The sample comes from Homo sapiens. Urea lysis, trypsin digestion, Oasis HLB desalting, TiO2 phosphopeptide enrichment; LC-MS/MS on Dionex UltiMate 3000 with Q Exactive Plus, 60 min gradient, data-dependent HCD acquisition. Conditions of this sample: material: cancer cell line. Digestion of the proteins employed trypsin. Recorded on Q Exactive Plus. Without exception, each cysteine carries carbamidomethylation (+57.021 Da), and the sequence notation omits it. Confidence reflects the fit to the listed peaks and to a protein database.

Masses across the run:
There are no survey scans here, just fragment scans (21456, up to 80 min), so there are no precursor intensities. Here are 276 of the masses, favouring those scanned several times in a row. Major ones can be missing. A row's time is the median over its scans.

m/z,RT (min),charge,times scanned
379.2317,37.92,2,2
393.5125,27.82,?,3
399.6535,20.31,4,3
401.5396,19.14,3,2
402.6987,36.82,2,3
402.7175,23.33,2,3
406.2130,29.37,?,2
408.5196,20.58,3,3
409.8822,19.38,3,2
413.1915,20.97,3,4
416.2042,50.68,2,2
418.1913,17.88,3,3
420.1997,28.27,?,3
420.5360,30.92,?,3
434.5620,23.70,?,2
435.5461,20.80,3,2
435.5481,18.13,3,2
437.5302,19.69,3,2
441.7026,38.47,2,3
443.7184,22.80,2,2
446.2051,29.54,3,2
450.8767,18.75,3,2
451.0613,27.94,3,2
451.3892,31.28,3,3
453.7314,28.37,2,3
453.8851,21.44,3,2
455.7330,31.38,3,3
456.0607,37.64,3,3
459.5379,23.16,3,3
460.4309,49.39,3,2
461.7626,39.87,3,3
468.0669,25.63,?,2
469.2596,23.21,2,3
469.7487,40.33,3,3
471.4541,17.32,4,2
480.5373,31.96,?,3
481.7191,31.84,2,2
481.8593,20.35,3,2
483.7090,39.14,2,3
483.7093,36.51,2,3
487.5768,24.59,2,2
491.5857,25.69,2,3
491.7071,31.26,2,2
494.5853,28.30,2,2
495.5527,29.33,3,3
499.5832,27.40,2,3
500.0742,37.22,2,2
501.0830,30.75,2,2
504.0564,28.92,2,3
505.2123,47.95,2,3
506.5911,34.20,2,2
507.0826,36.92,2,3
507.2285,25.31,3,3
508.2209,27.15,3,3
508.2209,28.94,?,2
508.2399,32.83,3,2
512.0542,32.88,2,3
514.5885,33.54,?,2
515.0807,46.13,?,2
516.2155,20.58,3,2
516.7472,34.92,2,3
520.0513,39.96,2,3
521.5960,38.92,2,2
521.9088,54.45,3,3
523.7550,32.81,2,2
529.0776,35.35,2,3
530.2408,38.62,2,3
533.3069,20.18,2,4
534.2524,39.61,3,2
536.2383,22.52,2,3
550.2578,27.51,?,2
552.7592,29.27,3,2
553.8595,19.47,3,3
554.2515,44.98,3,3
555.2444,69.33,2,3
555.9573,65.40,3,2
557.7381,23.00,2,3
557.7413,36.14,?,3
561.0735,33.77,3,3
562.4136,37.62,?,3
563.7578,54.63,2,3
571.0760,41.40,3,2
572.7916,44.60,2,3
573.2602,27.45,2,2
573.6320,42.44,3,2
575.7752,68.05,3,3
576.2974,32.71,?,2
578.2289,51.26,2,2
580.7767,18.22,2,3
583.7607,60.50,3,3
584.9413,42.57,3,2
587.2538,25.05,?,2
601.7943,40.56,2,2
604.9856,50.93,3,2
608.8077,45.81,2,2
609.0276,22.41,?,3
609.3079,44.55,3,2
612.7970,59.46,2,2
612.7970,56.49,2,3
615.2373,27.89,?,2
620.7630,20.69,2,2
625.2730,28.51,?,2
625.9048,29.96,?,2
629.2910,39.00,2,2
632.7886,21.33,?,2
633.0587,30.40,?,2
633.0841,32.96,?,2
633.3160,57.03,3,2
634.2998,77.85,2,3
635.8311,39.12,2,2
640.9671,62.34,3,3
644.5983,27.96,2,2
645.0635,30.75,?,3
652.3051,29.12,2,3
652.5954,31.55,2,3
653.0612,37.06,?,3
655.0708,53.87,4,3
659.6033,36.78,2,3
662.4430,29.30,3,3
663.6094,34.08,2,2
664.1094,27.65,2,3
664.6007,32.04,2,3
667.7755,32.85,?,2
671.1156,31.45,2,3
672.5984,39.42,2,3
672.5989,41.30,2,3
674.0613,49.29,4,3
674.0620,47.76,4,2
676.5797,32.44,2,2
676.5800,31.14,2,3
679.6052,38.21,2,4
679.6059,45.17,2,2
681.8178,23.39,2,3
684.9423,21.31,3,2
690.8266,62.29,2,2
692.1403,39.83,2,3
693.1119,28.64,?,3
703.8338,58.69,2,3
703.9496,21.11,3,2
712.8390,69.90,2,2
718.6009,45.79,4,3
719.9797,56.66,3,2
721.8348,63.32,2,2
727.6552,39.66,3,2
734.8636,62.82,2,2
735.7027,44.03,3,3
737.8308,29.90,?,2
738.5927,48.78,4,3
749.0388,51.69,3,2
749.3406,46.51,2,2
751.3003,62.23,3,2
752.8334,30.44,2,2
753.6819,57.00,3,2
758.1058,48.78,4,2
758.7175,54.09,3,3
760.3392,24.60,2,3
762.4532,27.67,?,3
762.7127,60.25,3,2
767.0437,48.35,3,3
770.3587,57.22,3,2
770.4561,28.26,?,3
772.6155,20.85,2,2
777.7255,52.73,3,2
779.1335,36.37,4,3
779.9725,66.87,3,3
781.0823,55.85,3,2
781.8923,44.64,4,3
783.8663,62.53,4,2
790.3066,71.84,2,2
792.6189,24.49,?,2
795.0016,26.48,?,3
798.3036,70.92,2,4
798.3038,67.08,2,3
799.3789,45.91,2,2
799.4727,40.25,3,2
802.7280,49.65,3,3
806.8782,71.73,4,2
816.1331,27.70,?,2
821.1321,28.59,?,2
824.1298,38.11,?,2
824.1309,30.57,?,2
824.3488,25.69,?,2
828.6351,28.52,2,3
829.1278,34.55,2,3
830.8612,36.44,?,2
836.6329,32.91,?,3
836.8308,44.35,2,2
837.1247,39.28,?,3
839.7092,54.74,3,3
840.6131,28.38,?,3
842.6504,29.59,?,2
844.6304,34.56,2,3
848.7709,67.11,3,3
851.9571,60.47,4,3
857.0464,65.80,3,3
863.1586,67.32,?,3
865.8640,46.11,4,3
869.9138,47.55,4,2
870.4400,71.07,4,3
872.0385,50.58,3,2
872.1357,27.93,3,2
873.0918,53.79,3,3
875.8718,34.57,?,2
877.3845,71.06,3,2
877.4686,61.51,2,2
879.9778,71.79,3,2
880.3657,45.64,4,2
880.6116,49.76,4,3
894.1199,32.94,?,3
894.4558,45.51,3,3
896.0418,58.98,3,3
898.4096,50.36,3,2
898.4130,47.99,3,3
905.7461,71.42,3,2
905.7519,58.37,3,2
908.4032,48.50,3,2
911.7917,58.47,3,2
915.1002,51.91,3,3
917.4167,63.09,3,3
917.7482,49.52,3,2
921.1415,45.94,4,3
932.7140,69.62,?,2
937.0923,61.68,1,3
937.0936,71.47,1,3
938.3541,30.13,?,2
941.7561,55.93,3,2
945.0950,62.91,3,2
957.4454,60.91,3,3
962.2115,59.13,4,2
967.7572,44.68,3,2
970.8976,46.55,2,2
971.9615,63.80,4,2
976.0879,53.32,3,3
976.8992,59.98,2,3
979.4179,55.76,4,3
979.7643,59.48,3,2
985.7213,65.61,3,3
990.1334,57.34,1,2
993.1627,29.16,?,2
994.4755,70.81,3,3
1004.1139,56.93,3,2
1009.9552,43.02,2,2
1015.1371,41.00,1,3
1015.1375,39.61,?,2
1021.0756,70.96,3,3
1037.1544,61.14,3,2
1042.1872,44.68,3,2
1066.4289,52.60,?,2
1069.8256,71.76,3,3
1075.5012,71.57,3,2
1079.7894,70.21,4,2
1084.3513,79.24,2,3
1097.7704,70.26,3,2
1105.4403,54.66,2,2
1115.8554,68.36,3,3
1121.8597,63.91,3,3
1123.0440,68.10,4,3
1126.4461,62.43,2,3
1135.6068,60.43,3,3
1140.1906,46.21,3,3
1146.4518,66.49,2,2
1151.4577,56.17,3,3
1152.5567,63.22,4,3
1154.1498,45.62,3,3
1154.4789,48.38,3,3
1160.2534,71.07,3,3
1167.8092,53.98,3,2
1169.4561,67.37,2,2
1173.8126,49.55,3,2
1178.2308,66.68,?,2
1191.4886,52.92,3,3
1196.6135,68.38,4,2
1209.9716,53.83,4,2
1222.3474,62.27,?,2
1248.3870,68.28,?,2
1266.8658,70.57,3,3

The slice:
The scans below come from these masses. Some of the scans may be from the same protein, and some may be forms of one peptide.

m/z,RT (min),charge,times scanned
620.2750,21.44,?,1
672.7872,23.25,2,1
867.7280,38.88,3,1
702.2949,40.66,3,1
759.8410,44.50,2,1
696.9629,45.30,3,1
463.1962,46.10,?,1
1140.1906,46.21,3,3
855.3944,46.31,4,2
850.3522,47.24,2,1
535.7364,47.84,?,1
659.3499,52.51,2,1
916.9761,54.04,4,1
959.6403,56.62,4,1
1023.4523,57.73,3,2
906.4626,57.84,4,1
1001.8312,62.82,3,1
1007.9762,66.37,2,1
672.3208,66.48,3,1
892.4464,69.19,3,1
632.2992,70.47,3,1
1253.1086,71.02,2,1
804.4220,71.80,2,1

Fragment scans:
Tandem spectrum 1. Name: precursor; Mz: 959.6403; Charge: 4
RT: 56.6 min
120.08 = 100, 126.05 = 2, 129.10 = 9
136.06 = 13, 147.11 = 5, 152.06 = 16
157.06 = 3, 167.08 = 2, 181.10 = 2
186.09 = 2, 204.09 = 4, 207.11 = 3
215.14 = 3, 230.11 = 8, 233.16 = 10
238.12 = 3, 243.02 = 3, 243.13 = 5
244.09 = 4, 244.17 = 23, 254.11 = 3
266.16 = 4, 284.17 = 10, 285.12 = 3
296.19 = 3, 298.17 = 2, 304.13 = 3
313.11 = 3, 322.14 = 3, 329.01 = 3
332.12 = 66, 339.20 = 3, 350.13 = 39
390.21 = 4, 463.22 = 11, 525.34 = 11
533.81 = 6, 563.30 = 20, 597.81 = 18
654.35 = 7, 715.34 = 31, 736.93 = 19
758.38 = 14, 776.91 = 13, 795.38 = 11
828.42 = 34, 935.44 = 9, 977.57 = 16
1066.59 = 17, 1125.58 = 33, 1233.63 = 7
Interpretation: DSFIENS[Phospho]SSNCTSGSSKPNSPS[Phospho]IS[Phospho]PSILSNTEHK
Est. probability: 0.30
Alternatives: DSFIENSS[Phospho]SNCTSGSSKPNSPS[Phospho]IS[Phospho]PSILSNTEHK [0.25]; DSFIENS[Phospho]S[Phospho]SNCTSGSSKPNSPSIS[Phospho]PSILSNTEHK [0.25]
The peaks do not settle the modification site.
Source protein: Ataxin-2 (ATXN2, Q99700), if the peptide is right
Annotated peaks (best match): 147.11 -> y1; 284.17 -> y2; 207.11 -> y3^2+; 715.34 -> y6; 828.42 -> y7; 1125.58 -> y10; 563.30 -> y10^2+; 350.13 -> b3; 463.22 -> b4; 129.10 -> y1-H2O; 266.16 -> y2-H2O; 597.81 -> y11-H3PO4^2+; 654.35 -> y12-H3PO4^2+; 935.44 -> y17-H3PO4^2+; 332.12 -> b3-H2O; 322.14 -> a3; 215.14 -> int. IE-CO; 243.13 -> int. IE; 244.09 -> int. EN; 298.17 -> int. PSI; 390.21 -> int. FIE; 120.08 -> Imm-F

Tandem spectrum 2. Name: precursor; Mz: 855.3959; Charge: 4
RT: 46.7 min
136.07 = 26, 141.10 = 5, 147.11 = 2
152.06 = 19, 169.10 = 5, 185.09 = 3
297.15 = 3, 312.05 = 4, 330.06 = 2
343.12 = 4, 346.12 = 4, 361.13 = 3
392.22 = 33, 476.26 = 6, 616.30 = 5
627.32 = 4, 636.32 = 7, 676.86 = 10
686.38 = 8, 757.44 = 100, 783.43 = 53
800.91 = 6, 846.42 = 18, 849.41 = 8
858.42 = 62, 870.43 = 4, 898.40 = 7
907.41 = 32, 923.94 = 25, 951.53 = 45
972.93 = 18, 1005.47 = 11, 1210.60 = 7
Interpretation: S[Phospho]RPEAVSHPLNTVTEDMYTN[Deamidated]GSPAPGSPAQVK
Est. probability: 0.90
Source protein: 55 kDa erythrocyte membrane protein (MPP1, Q00013)
Annotated peaks: 147.11 -> y1; 686.38 -> y7; 783.43 -> y8; 392.22 -> y8^2+; 951.53 -> y10; 476.26 -> y10^2+; 1210.60 -> y13; 907.41 -> b16^2+; 972.93 -> b17^2+; 846.42 -> b8-H3PO4; 636.32 -> b12-H3PO4^2+; 800.91 -> b15-H3PO4^2+; 858.42 -> b16-H3PO4^2+; 898.40 -> b16-H2O^2+; 923.94 -> b17-H3PO4^2+; 1005.47 -> b18-H3PO4^2+; 141.10 -> int. PA-CO; 169.10 -> int. PA; 185.09 -> int. SP; 297.15 -> int. PAQ; 346.12 -> int. TED; 361.13 -> int. TN[Deamidated]GS

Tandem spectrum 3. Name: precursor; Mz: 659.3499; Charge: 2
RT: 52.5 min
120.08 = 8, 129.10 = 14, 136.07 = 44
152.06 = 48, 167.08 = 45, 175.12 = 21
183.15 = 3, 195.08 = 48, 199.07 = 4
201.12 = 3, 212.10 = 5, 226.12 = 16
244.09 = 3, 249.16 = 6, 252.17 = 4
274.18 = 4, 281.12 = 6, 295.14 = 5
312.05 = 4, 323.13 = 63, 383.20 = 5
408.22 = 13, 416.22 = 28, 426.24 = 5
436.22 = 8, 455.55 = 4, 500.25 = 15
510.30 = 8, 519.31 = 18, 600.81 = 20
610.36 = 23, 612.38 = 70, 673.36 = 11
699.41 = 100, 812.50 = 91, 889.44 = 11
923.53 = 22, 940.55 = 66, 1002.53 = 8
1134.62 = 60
Interpretation: LS[Phospho]PQLSPQLVR
Est. probability: 0.99
Source protein: DNA-binding protein SATB2 (SATB2, Q9UPW6)
Annotated peaks: 175.12 -> y1; 274.18 -> y2; 612.38 -> y5; 699.41 -> y6; 812.50 -> y7; 940.55 -> y8; 519.31 -> y9^2+; 923.53 -> y8-NH3; 510.30 -> y9-H2O^2+; 408.22 -> b4-H3PO4; 610.36 -> p-H3PO4^2+; 201.12 -> int. LS; 226.12 -> int. PQ; 426.24 -> int. PQLS

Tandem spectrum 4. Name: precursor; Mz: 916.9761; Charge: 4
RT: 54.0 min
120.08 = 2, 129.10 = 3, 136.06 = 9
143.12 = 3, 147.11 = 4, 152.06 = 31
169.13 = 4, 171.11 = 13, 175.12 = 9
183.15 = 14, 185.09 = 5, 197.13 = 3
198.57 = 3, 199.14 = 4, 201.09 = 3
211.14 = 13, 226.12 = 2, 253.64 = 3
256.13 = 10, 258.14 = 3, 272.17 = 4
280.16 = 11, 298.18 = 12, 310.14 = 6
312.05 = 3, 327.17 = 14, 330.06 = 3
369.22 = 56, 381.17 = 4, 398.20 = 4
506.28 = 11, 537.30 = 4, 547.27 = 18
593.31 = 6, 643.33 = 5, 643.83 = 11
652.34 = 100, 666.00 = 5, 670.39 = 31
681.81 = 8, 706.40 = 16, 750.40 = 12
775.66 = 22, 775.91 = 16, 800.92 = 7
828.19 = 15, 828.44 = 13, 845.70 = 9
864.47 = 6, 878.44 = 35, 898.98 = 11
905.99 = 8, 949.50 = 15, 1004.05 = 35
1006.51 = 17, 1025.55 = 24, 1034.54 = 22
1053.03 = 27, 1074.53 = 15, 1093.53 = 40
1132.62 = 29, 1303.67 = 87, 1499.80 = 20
Interpretation: VASPLS[Phospho]PTSLTHTSRPPAALTPVPLSQGDLSHPPR
Est. probability: 0.60
Alternatives: VASPLSPTS[Phospho]LTHTSRPPAALTPVPLSQGDLSHPPR [0.05]; VASPLSPTSLTHTS[Phospho]RPPAALTPVPLSQGDLSHPPR [0.05]; VAS[Phospho]PLSPTSLTHTSRPPAALTPVPLSQGDLSHPPR [0.05]
The peaks do not settle the modification site.
Source protein: PHD finger protein 23 (PHF23, Q9BUL5), if the peptide is right
Annotated peaks (best match): 175.12 -> y1; 272.17 -> y2; 369.22 -> y3; 506.28 -> y4; 253.64 -> y4^2+; 593.31 -> y5; 706.40 -> y6; 878.44 -> y8; 1006.51 -> y9; 1093.53 -> y10; 547.27 -> y10^2+; 1303.67 -> y12; 652.34 -> y12^2+; 1499.80 -> y14; 750.40 -> y14^2+; 800.92 -> y15^2+; 1025.55 -> y20^2+; 171.11 -> b2; 258.14 -> b3; 643.33 -> y12-H2O^2+; 643.83 -> y12-NH3^2+; 537.30 -> b6-H3PO4; 1074.53 -> b21-H2O^2+; 1132.62 -> b23-H3PO4^2+; 143.12 -> a2; 169.13 -> int. PV-CO; 183.15 -> int. PL-CO; 185.09 -> int. SP; 197.13 -> int. PV; 211.14 -> int. PL; 256.13 -> int. ASP; 280.16 -> int. SPL-H2O; 298.18 -> int. SPL

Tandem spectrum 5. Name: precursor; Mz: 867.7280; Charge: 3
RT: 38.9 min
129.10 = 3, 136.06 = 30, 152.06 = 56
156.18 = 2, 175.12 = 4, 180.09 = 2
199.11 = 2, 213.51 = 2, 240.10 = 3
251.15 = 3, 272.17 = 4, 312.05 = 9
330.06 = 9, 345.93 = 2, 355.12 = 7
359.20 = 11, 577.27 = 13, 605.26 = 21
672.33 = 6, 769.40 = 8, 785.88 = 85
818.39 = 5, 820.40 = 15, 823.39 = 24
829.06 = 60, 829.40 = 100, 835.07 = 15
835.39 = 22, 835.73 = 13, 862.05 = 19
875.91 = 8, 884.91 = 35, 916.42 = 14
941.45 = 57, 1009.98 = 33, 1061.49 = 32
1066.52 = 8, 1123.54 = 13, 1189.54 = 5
Interpretation: QQDLHLES[Phospho]PQRQPEYSPESPR
Est. probability: 0.99
Source protein: Coiled-coil domain-containing protein 86 (CCDC86, Q9H6F5)
Annotated peaks: 175.12 -> y1; 272.17 -> y2; 359.20 -> y3; 672.33 -> y6; 835.39 -> y7; 1061.49 -> y9; 1189.54 -> y10; 785.88 -> y13^2+; 820.40 -> y14-H3PO4^2+; 884.91 -> y15-H3PO4^2+; 941.45 -> y16-H3PO4^2+; 1009.98 -> y17-H3PO4^2+; 1066.52 -> y18-H3PO4^2+; 240.10 -> b2-NH3; 355.12 -> b3-NH3; 605.26 -> b5-NH3; 835.07 -> p-H3PO4^3+; 862.05 -> p-NH3^3+; 251.15 -> int. LH

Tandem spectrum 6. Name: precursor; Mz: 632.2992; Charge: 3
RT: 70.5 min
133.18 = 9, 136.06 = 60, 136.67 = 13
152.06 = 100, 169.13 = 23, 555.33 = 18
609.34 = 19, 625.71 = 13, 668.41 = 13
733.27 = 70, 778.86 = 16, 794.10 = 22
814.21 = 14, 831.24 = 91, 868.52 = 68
Interpretation: [Gln->pyro-Glu]-QNS[Phospho]HWDPVSLISHALK
Est. probability: 0.90
Source protein: Mitochondrial fission regulator 2 (MTFR2, Q6P444)
Annotated peaks: 555.33 -> y5; 668.41 -> y6; 868.52 -> y8; 831.24 -> b6; 733.27 -> b6-H3PO4; 814.21 -> b6-NH3

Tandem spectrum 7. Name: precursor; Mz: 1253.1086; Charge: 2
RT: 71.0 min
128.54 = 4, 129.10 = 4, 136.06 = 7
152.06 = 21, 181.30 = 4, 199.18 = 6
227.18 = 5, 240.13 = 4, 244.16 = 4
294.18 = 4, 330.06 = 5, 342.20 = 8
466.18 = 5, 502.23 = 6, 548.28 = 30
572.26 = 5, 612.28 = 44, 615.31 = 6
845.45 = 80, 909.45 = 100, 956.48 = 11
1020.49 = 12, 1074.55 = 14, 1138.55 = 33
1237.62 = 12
Interpretation: LLDFGS[Phospho]LSNLQVTQPTVGM[Oxidation]NFK
Est. probability: 0.55
Alternatives: LLDFGSLS[Phospho]NLQVTQPTVGM[Oxidation]NFK [0.35]
The peaks do not settle the modification site.
Source protein: Small ribosomal subunit protein eS17 (RPS17, P08708)
Annotated peaks (best match): 294.18 -> y2; 612.28 -> y5; 909.45 -> y8; 1138.55 -> y10; 1237.62 -> y11; 227.18 -> b2; 342.20 -> b3; 129.10 -> y1-H2O; 548.28 -> y5-CH4SO; 845.45 -> y8-CH4SO; 1020.49 -> y9-NH3; 1074.55 -> y10-CH4SO; 615.31 -> b6-H3PO4; 199.18 -> a2

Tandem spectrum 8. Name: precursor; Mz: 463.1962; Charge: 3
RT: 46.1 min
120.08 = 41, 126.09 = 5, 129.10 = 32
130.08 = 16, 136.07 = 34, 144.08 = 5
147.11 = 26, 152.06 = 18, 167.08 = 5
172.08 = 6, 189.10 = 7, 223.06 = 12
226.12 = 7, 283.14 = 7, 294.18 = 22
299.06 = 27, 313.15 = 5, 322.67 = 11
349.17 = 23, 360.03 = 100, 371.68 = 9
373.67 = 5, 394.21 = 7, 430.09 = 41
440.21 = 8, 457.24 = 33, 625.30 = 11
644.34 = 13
Interpretation: DKVNCS[Phospho]FYFK
Est. probability: 0.75
Alternatives: DKVNCSFY[Phospho]FK [0.15]
The peaks do not settle the modification site.
Source protein: Splicing factor U2AF 35 kDa subunit (U2AF1, Q01081) (or a close relative)
Annotated peaks (best match): 147.11 -> y1; 294.18 -> y2; 457.24 -> b4; 129.10 -> y1-H2O; 130.08 -> y1-NH3; 226.12 -> b2-H2O; 440.21 -> b4-NH3; 120.08 -> Imm-F; 136.07 -> Imm-Y

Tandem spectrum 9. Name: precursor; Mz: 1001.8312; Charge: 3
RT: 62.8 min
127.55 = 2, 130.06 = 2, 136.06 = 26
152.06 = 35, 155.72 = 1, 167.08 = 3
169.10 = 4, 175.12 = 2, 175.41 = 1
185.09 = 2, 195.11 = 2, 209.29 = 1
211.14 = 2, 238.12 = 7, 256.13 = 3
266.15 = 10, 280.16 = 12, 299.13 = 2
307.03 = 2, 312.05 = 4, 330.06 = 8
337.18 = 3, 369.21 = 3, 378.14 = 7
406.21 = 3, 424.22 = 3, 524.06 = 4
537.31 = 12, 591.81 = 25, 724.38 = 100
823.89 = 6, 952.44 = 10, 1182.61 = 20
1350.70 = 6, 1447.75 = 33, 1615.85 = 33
Interpretation: S[Phospho]PLGSTASAPAPSALPAPPAPPVFHGMLER
Est. probability: 0.70
Alternatives: SPLGSTASAPAPS[Phospho]ALPAPPAPPVFHGMLER [0.05]; SPLGSTAS[Phospho]APAPSALPAPPAPPVFHGMLER [0.05]
The peaks do not settle the modification site.
Source protein: Histone-lysine N-methyltransferase SETDB1 (SETDB1, Q15047)
Annotated peaks (best match): 175.12 -> y1; 1182.61 -> y10; 591.81 -> y10^2+; 1350.70 -> y12; 1447.75 -> y13; 724.38 -> y13^2+; 1615.85 -> y15; 378.14 -> b3; 167.08 -> b2-H3PO4; 280.16 -> b3-H3PO4; 337.18 -> b4-H3PO4; 424.22 -> b5-H3PO4; 169.10 -> int. AP; 185.09 -> int. PS; 195.11 -> int. PP; 211.14 -> int. PL; 238.12 -> int. SAP-H2O; 256.13 -> int. SAP; 266.15 -> int. PAP; 369.21 -> int. PSAL

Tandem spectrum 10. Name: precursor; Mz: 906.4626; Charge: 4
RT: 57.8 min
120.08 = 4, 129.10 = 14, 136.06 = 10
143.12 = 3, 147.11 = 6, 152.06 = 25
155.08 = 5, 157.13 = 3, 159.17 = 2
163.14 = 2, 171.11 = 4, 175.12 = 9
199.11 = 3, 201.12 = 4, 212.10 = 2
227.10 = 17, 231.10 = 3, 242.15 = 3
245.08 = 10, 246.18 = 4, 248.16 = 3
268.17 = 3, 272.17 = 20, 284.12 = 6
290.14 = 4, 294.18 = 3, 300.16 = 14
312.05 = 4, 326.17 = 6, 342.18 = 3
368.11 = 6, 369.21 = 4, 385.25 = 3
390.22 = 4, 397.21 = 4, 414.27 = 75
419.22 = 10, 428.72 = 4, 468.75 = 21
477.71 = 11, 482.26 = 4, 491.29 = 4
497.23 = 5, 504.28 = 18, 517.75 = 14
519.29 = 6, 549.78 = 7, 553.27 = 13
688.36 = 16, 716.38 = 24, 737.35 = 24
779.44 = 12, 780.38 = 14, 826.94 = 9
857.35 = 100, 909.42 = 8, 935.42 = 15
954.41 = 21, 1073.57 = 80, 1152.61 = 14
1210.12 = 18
Interpretation: S[Phospho]PSSKPSLAVAVDSAPEVAVKEDLETGVHLDPAVK
Est. probability: 0.45
Alternatives: SPSSKPS[Phospho]LAVAVDSAPEVAVKEDLETGVHLDPAVK [0.20]; SPS[Phospho]SKPSLAVAVDSAPEVAVKEDLETGVHLDPAVK [0.10]; SPSS[Phospho]KPSLAVAVDSAPEVAVKEDLETGVHLDPAVK [0.10]
The peaks do not settle the modification site.
Source protein: Pre-mRNA-processing factor 17 (CDC40, O60508)
Annotated peaks (best match): 147.11 -> y1; 246.18 -> y2; 414.27 -> y4; 779.44 -> y7; 390.22 -> y7^2+; 1073.57 -> y20^2+; 1152.61 -> y22^2+; 1210.12 -> y23^2+; 935.42 -> b9; 517.75 -> b10^2+; 553.27 -> b11^2+; 129.10 -> y1-H2O; 688.36 -> y13-H2O^2+; 419.22 -> b9-H3PO4^2+; 504.28 -> b11-H3PO4^2+; 143.12 -> int. AV-CO; 171.11 -> int. AV; 199.11 -> int. PE-CO; 201.12 -> int. SL; 227.10 -> int. PE; 231.10 -> int. ET; 242.15 -> int. AVA; 245.08 -> int. ED; 268.17 -> int. PAV; 284.12 -> int. DPA; 300.16 -> int. EVA; 326.17 -> int. PEV; 369.21 -> int. PSLA; 397.21 -> int. APEV

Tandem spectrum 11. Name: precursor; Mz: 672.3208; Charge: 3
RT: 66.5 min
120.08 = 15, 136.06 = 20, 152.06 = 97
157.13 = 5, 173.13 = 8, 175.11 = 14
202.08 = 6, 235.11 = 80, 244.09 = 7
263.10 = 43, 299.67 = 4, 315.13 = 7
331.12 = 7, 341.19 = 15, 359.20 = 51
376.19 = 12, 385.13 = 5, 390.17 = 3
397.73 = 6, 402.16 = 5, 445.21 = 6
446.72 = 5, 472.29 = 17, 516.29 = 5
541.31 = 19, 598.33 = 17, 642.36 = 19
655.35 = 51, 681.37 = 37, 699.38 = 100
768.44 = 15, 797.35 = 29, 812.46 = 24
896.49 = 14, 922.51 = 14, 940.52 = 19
Interpretation: DFLSNEASLGAIGTS[Phospho]LPSR
Est. probability: 0.95
Alternatives: DFLSNEASLGAIGT[Phospho]SLPSR [0.05]
The peaks do not settle the modification site.
Source protein: Ankyrin repeat and IBR domain-containing protein 1 (ANKIB1, Q9P2G1)
Annotated peaks (best match): 359.20 -> y3; 472.29 -> y4; 797.35 -> y7; 263.10 -> b2; 376.19 -> b3; 541.31 -> y5-H3PO4; 642.36 -> y6-H3PO4; 699.38 -> y7-H3PO4; 390.17 -> y7-H2O^2+; 812.46 -> y8-H3PO4; 446.72 -> y8-H2O^2+; 940.52 -> y10-H3PO4; 445.21 -> b4-H2O; 235.11 -> a2; 202.08 -> int. SN; 244.09 -> int. NE; 315.13 -> int. NEA; 331.12 -> int. SNE; 402.16 -> int. SNEA; 120.08 -> Imm-F

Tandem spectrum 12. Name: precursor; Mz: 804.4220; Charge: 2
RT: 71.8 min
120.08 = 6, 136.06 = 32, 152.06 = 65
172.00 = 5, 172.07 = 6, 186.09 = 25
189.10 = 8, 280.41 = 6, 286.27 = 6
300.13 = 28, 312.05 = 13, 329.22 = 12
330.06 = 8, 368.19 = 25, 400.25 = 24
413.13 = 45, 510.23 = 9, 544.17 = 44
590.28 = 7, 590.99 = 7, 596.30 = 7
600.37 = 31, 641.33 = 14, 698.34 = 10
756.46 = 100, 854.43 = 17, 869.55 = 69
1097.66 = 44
Interpretation: GGGQLDLLGVSLAS[Phospho]LK
Est. probability: 0.95
Source protein: Chromosome transmission fidelity protein 18 homolog (CHTF18, Q8WVB6)
Annotated peaks: 698.34 -> y6; 854.43 -> y8; 172.07 -> b3; 300.13 -> b4; 641.33 -> b7; 329.22 -> y3-H3PO4; 400.25 -> y4-H3PO4; 600.37 -> y6-H3PO4; 756.46 -> y8-H3PO4; 869.55 -> y9-H3PO4; 1097.66 -> y11-H3PO4; 510.23 -> b6-H2O; 186.09 -> int. GQ

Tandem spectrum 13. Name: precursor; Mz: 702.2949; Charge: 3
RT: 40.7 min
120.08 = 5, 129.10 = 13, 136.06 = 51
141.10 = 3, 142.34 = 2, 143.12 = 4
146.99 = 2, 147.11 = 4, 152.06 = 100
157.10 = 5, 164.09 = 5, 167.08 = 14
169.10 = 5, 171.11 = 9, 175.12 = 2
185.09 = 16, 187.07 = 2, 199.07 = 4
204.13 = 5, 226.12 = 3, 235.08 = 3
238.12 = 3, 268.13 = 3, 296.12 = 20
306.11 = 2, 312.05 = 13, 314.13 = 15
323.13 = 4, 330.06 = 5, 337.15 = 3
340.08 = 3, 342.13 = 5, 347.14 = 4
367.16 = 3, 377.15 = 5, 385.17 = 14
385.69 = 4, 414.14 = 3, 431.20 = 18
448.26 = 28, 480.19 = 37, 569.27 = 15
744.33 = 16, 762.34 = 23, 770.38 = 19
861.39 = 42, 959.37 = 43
Interpretation: VASM[Oxidation]AQSAPSEAPSCS[Phospho]PFGK
Est. probability: 0.75
Alternatives: VASM[Oxidation]AQSAPSEAPS[Phospho]CSPFGK [0.15]
The peaks do not settle the modification site.
Source protein: 55 kDa erythrocyte membrane protein (MPP1, Q00013)
Annotated peaks (best match): 147.11 -> y1; 204.13 -> y2; 448.26 -> y4; 959.37 -> y8; 480.19 -> y8^2+; 171.11 -> b2; 762.34 -> b8; 129.10 -> y1-H2O; 861.39 -> y8-H3PO4; 431.20 -> y8-H3PO4^2+; 744.33 -> b8-H2O; 143.12 -> a2; 296.12 -> int. PSE-H2O; 306.11 -> int. ASM[Oxidation]; 314.13 -> int. PSE; 347.14 -> int. M[Oxidation]AQ; 377.15 -> int. ASM[Oxidation]A; 385.17 -> int. APSE; 120.08 -> Imm-F

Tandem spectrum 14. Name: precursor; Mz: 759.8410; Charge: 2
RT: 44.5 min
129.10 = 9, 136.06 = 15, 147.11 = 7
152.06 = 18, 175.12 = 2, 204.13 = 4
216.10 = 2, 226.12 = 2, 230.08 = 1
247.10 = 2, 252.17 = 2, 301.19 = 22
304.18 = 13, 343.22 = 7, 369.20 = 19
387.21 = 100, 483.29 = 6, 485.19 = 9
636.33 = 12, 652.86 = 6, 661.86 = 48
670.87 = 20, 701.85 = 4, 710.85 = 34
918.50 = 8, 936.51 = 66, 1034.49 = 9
Interpretation: RFT[Phospho]PPSTALS[Phospho]PGK
Est. probability: 0.90
Source protein: Runt-related transcription factor 1 (RUNX1, Q01196)
Annotated peaks: 147.11 -> y1; 204.13 -> y2; 301.19 -> y3; 1034.49 -> y10; 304.18 -> b2; 485.19 -> b3; 129.10 -> y1-H2O; 483.29 -> y5-H3PO4; 936.51 -> y10-H3PO4; 387.21 -> b3-H3PO4; 710.85 -> p-H3PO4^2+

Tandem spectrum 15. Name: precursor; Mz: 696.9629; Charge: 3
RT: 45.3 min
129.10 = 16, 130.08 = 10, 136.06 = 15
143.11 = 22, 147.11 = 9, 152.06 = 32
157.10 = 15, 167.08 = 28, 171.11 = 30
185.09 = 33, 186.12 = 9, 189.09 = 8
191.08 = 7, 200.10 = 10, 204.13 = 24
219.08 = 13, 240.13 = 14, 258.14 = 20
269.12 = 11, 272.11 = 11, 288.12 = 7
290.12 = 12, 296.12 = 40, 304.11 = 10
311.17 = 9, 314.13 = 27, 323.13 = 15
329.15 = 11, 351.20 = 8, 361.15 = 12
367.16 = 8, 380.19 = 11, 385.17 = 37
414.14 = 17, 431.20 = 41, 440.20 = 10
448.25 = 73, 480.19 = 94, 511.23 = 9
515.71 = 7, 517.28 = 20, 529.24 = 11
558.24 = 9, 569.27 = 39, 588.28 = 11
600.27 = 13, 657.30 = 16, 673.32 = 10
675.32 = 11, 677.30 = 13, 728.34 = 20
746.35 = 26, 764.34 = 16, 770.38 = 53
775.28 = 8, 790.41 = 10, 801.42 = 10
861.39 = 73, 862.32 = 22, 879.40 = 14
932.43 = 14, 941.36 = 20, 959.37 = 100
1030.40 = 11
Interpretation: VASMAQSAPSEAPSCS[Phospho]PFGK
Est. probability: 0.99
Source protein: 55 kDa erythrocyte membrane protein (MPP1, Q00013)
Annotated peaks: 147.11 -> y1; 204.13 -> y2; 351.20 -> y3; 448.25 -> y4; 775.28 -> y6; 862.32 -> y7; 959.37 -> y8; 480.19 -> y8^2+; 1030.40 -> y9; 515.71 -> y9^2+; 171.11 -> b2; 258.14 -> b3; 588.28 -> b6; 675.32 -> b7; 746.35 -> b8; 129.10 -> y1-H2O; 130.08 -> y1-NH3; 186.12 -> y2-H2O; 517.28 -> y5-H3PO4; 677.30 -> y6-H3PO4; 764.34 -> y7-H3PO4; 861.39 -> y8-H3PO4; 941.36 -> y8-H2O; 431.20 -> y8-H3PO4^2+; 932.43 -> y9-H3PO4; 240.13 -> b3-H2O; 657.30 -> b7-H2O; 728.34 -> b8-H2O; 157.10 -> int. PS-CO; 167.08 -> int. PS-H2O; 185.09 -> int. PS; 191.08 -> int. SM-CO; 200.10 -> int. AQ; 219.08 -> int. SM; 272.11 -> int. ASM-H2O; 288.12 -> int. SEA; 290.12 -> int. ASM; 296.12 -> int. PSE-H2O; 314.13 -> int. PSE; 361.15 -> int. ASMA; 385.17 -> int. APSE

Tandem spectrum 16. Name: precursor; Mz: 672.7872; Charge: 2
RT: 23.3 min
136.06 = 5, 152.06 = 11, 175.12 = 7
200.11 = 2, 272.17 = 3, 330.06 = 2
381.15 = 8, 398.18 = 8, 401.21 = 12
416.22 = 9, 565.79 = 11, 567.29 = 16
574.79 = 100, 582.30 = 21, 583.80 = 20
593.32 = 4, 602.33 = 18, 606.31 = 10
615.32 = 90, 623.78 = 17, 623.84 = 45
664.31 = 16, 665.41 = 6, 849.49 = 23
Interpretation: no peptide assigned

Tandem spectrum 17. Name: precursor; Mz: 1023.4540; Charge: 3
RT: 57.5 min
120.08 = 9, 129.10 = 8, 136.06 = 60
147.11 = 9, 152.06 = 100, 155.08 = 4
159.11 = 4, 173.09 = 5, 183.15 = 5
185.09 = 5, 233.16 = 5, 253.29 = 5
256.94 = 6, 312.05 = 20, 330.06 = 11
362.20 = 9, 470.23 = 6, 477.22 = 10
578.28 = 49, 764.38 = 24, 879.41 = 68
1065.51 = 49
Interpretation: LFSGTQISTIAESEDS[Phospho]QESVDSVTDSQK
Est. probability: 0.20
Alternatives: LFS[Phospho]GTQISTIAESEDSQESVDSVTDSQK [0.20]; LFSGTQIS[Phospho]TIAESEDSQESVDSVTDSQK [0.15]; LFSGTQISTIAES[Phospho]EDSQESVDSVTDSQK [0.15]
The peaks do not settle the modification site.
Source protein: Isoform 2 of Cyclic AMP-responsive element-binding protein 1 (CREB1, P16220-1) (or a close relative), if the peptide is right
Annotated peaks (best match): 147.11 -> y1; 362.20 -> y3; 477.22 -> y4; 578.28 -> y5; 764.38 -> y7; 879.41 -> y8; 1065.51 -> y10; 129.10 -> y1-H2O; 173.09 -> y3-NH3^2+; 233.16 -> a2; 120.08 -> Imm-F

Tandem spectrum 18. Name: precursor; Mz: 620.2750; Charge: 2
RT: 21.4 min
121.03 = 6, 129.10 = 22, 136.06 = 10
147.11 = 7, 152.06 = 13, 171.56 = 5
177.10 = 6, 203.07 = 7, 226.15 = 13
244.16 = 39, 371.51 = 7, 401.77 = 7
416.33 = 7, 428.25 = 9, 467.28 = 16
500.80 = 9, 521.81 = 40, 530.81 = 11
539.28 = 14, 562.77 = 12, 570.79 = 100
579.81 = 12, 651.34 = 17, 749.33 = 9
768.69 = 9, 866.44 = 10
Interpretation: KM[Oxidation]SQPGS[Phospho]PSPK
Est. probability: 0.85
Alternatives: KM[Oxidation]SQPGSPS[Phospho]PK [0.15]
The peaks do not settle the modification site.
Source protein: Chromodomain-helicase-DNA-binding protein 4 (CHD4, Q14839)
Annotated peaks (best match): 147.11 -> y1; 244.16 -> y2; 428.25 -> y4; 749.33 -> y7; 129.10 -> y1-H2O; 226.15 -> y2-H2O; 651.34 -> y7-H3PO4; 866.44 -> y9-H3PO4

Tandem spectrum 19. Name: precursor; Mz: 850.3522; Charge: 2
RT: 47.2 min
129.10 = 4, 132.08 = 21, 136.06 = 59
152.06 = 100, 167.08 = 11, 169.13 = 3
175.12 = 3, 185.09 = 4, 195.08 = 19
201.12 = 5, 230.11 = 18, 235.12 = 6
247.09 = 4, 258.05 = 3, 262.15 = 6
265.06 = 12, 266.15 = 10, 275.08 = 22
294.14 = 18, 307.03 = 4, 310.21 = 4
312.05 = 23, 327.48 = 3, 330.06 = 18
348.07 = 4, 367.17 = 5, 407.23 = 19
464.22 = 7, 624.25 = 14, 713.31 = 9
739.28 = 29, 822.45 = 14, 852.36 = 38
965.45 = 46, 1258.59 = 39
Interpretation: NCPS[Phospho]PVLIDCPHPN
Est. probability: 0.99
Source protein: Zinc finger protein 609 (ZNF609, O15014)
Annotated peaks: 230.11 -> y2; 367.17 -> y3; 464.22 -> y4; 624.25 -> y5; 739.28 -> y6; 852.36 -> y7; 965.45 -> y8; 713.31 -> y12^2+; 275.08 -> b2; 258.05 -> b2-NH3; 247.09 -> a2; 310.21 -> int. PVL

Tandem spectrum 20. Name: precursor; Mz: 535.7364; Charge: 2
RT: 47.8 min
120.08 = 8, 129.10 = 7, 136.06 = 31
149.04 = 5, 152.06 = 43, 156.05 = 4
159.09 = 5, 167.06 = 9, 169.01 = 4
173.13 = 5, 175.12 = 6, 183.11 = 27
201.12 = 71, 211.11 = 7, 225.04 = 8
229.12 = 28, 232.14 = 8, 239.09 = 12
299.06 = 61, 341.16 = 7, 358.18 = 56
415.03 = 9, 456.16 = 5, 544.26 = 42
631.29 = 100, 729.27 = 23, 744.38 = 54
Interpretation: EVISWGS[Phospho]GR
Est. probability: 0.99
Source protein: Ataxin-2 (ATXN2, Q99700)
Annotated peaks: 175.12 -> y1; 232.14 -> y2; 456.16 -> y4; 729.27 -> y6; 229.12 -> b2; 358.18 -> y4-H3PO4; 544.26 -> y5-H3PO4; 631.29 -> y6-H3PO4; 744.38 -> y7-H3PO4; 211.11 -> b2-H2O; 201.12 -> a2; 159.09 -> Imm-W

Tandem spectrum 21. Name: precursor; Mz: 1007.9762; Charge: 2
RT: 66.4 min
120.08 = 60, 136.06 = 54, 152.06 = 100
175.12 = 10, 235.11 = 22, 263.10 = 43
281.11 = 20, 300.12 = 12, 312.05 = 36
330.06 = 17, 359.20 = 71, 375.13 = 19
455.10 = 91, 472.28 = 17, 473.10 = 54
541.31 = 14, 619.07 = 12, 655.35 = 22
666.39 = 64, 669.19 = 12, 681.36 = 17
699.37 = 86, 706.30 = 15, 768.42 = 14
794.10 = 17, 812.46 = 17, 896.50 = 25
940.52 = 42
Same neutral mass as scan 11, at another charge and at about the same time. The peaks in common include that scan's b2, y3 and y4.
Interpretation: DFLSNEASLGAIGTS[Phospho]LPSR
Est. probability: 0.75
Alternatives: DFLSNEASLGAIGT[Phospho]SLPSR [0.20]
The peaks do not settle the modification site.
Source protein: Ankyrin repeat and IBR domain-containing protein 1 (ANKIB1, Q9P2G1)
Annotated peaks (best match): 175.12 -> y1; 359.20 -> y3; 472.28 -> y4; 263.10 -> b2; 706.30 -> b6; 541.31 -> y5-H3PO4; 699.37 -> y7-H3PO4; 812.46 -> y8-H3PO4; 940.52 -> y10-H3PO4; 235.11 -> a2; 120.08 -> Imm-F

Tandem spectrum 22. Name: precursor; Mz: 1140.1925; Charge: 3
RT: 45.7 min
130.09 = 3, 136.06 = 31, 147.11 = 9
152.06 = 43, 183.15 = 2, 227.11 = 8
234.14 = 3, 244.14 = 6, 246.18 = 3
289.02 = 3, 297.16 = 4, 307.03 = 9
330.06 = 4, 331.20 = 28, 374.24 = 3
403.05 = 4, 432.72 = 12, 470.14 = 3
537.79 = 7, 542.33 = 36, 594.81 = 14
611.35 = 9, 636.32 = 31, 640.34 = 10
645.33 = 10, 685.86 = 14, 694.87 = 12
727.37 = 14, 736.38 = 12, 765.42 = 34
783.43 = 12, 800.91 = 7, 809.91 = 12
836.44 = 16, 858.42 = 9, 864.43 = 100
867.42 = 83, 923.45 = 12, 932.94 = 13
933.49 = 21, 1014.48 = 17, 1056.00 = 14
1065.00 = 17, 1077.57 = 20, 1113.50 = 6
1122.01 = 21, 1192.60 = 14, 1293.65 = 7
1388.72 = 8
Interpretation: SRPEAVSHPLNTVTEDMYTN[Deamidated]GS[Phospho]PAPGSPAQVK
Est. probability: 0.90
Source protein: 55 kDa erythrocyte membrane protein (MPP1, Q00013)
Annotated peaks: 147.11 -> y1; 246.18 -> y2; 374.24 -> y3; 542.33 -> y5; 783.43 -> y8; 244.14 -> b2; 640.34 -> b6; 727.37 -> b7; 864.43 -> b8; 432.72 -> b8^2+; 537.79 -> b10^2+; 594.81 -> b11^2+; 645.33 -> b12^2+; 1388.72 -> b13; 694.87 -> b13^2+; 809.91 -> b15^2+; 867.42 -> b16^2+; 932.94 -> b17^2+; 1014.48 -> b18^2+; 1065.00 -> b19^2+; 130.09 -> y1-NH3; 611.35 -> y6-H2O; 765.42 -> y8-H2O; 1077.57 -> y12-H3PO4; 1192.60 -> y13-H3PO4; 1293.65 -> y14-H3PO4; 227.11 -> b2-NH3; 636.32 -> b12-H2O^2+; 685.86 -> b13-H2O^2+; 736.38 -> b14-H2O^2+; 800.91 -> b15-H2O^2+; 858.42 -> b16-H2O^2+; 1056.00 -> b19-H2O^2+; 1113.50 -> b20-H2O^2+; 836.44 -> a8; 297.16 -> int. PAQ

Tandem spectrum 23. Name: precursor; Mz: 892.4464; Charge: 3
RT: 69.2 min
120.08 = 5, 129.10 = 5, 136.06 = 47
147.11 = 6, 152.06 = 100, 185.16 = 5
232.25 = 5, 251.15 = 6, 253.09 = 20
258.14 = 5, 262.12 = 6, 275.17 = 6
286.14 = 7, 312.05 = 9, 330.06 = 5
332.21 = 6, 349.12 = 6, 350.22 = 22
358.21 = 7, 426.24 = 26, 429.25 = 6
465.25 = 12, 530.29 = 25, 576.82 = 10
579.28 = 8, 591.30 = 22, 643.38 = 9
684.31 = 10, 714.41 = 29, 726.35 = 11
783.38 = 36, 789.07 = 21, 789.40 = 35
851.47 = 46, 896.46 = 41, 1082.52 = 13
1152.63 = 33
Interpretation: VIHDNFGIVEGLMTTVHAITAT[Phospho]QK
Est. probability: 0.85
Alternatives: VIHDNFGIVEGLMTTVHAIT[Phospho]ATQK [0.15]
The peaks do not settle the modification site.
Source protein: Glyceraldehyde-3-phosphate dehydrogenase (GAPDH, P04406)
Annotated peaks (best match): 147.11 -> y1; 275.17 -> y2; 350.22 -> b3; 465.25 -> b4; 579.28 -> b5; 726.35 -> b6; 783.38 -> b7; 896.46 -> b8; 591.30 -> b11^2+; 129.10 -> y1-H2O; 258.14 -> y2-NH3; 358.21 -> y3-H3PO4; 429.25 -> y4-H3PO4; 530.29 -> y5-H3PO4; 643.38 -> y6-H3PO4; 714.41 -> y7-H3PO4; 851.47 -> y8-H3PO4; 426.24 -> y8-H3PO4^2+; 1152.63 -> y11-H3PO4; 576.82 -> y11-H3PO4^2+; 332.21 -> b3-H2O; 185.16 -> a2; 251.15 -> int. IH; 253.09 -> int. HD; 262.12 -> int. NF; 286.14 -> int. VEG; 120.08 -> Imm-F

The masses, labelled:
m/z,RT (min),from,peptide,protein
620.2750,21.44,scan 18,KM[Oxidation]SQPGS[Phospho]PSPK (site uncertain),CHD4
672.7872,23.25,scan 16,not assigned,-
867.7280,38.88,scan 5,QQDLHLES[Phospho]PQRQPEYSPESPR,CCDC86
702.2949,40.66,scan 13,VASM[Oxidation]AQSAPSEAPSCS[Phospho]PFGK (site uncertain),MPP1
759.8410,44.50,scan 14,RFT[Phospho]PPSTALS[Phospho]PGK,RUNX1
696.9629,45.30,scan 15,VASMAQSAPSEAPSCS[Phospho]PFGK,MPP1
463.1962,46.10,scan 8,DKVNCS[Phospho]FYFK (site uncertain),U2AF1 (or a close relative)
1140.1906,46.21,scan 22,SRPEAVSHPLNTVTEDMYTN[Deamidated]GS[Phospho]PAPGSPAQVK,MPP1
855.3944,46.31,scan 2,S[Phospho]RPEAVSHPLNTVTEDMYTN[Deamidated]GSPAPGSPAQVK,MPP1
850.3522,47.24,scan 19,NCPS[Phospho]PVLIDCPHPN,ZNF609
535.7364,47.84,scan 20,EVISWGS[Phospho]GR,ATXN2
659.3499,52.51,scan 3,LS[Phospho]PQLSPQLVR,SATB2
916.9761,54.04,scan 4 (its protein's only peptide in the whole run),VASPLS[Phospho]PTSLTHTSRPPAALTPVPLSQGDLSHPPR (uncertain),"PHF23, if the peptide is right (rests on one peptide)"
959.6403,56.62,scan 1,DSFIENS[Phospho]SSNCTSGSSKPNSPS[Phospho]IS[Phospho]PSILSNTEHK (only a guess),"ATXN2, if the peptide is right"
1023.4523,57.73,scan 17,LFSGTQISTIAESEDS[Phospho]QESVDSVTDSQK (only a guess),"CREB1 (or a close relative), if the peptide is right"
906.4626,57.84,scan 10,S[Phospho]PSSKPSLAVAVDSAPEVAVKEDLETGVHLDPAVK (site uncertain),CDC40
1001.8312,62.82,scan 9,S[Phospho]PLGSTASAPAPSALPAPPAPPVFHGMLER (site uncertain),SETDB1
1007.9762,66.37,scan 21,DFLSNEASLGAIGTS[Phospho]LPSR (site uncertain),ANKIB1
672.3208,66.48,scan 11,DFLSNEASLGAIGTS[Phospho]LPSR (site uncertain),ANKIB1
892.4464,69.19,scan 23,VIHDNFGIVEGLMTTVHAITAT[Phospho]QK (site uncertain),GAPDH
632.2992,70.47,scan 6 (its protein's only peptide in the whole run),[Gln->pyro-Glu]-QNS[Phospho]HWDPVSLISHALK,MTFR2 (rests on one peptide)
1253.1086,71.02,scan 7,LLDFGS[Phospho]LSNLQVTQPTVGM[Oxidation]NFK (site uncertain),RPS17
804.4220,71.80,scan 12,GGGQLDLLGVSLAS[Phospho]LK,CHTF18

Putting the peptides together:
- Scans 2, 13, 15 and 22: 2 peptides of 55 kDa erythrocyte membrane protein (MPP1, Q00013). These scans cover residues 31-62 and 228-247 of its 466 residues.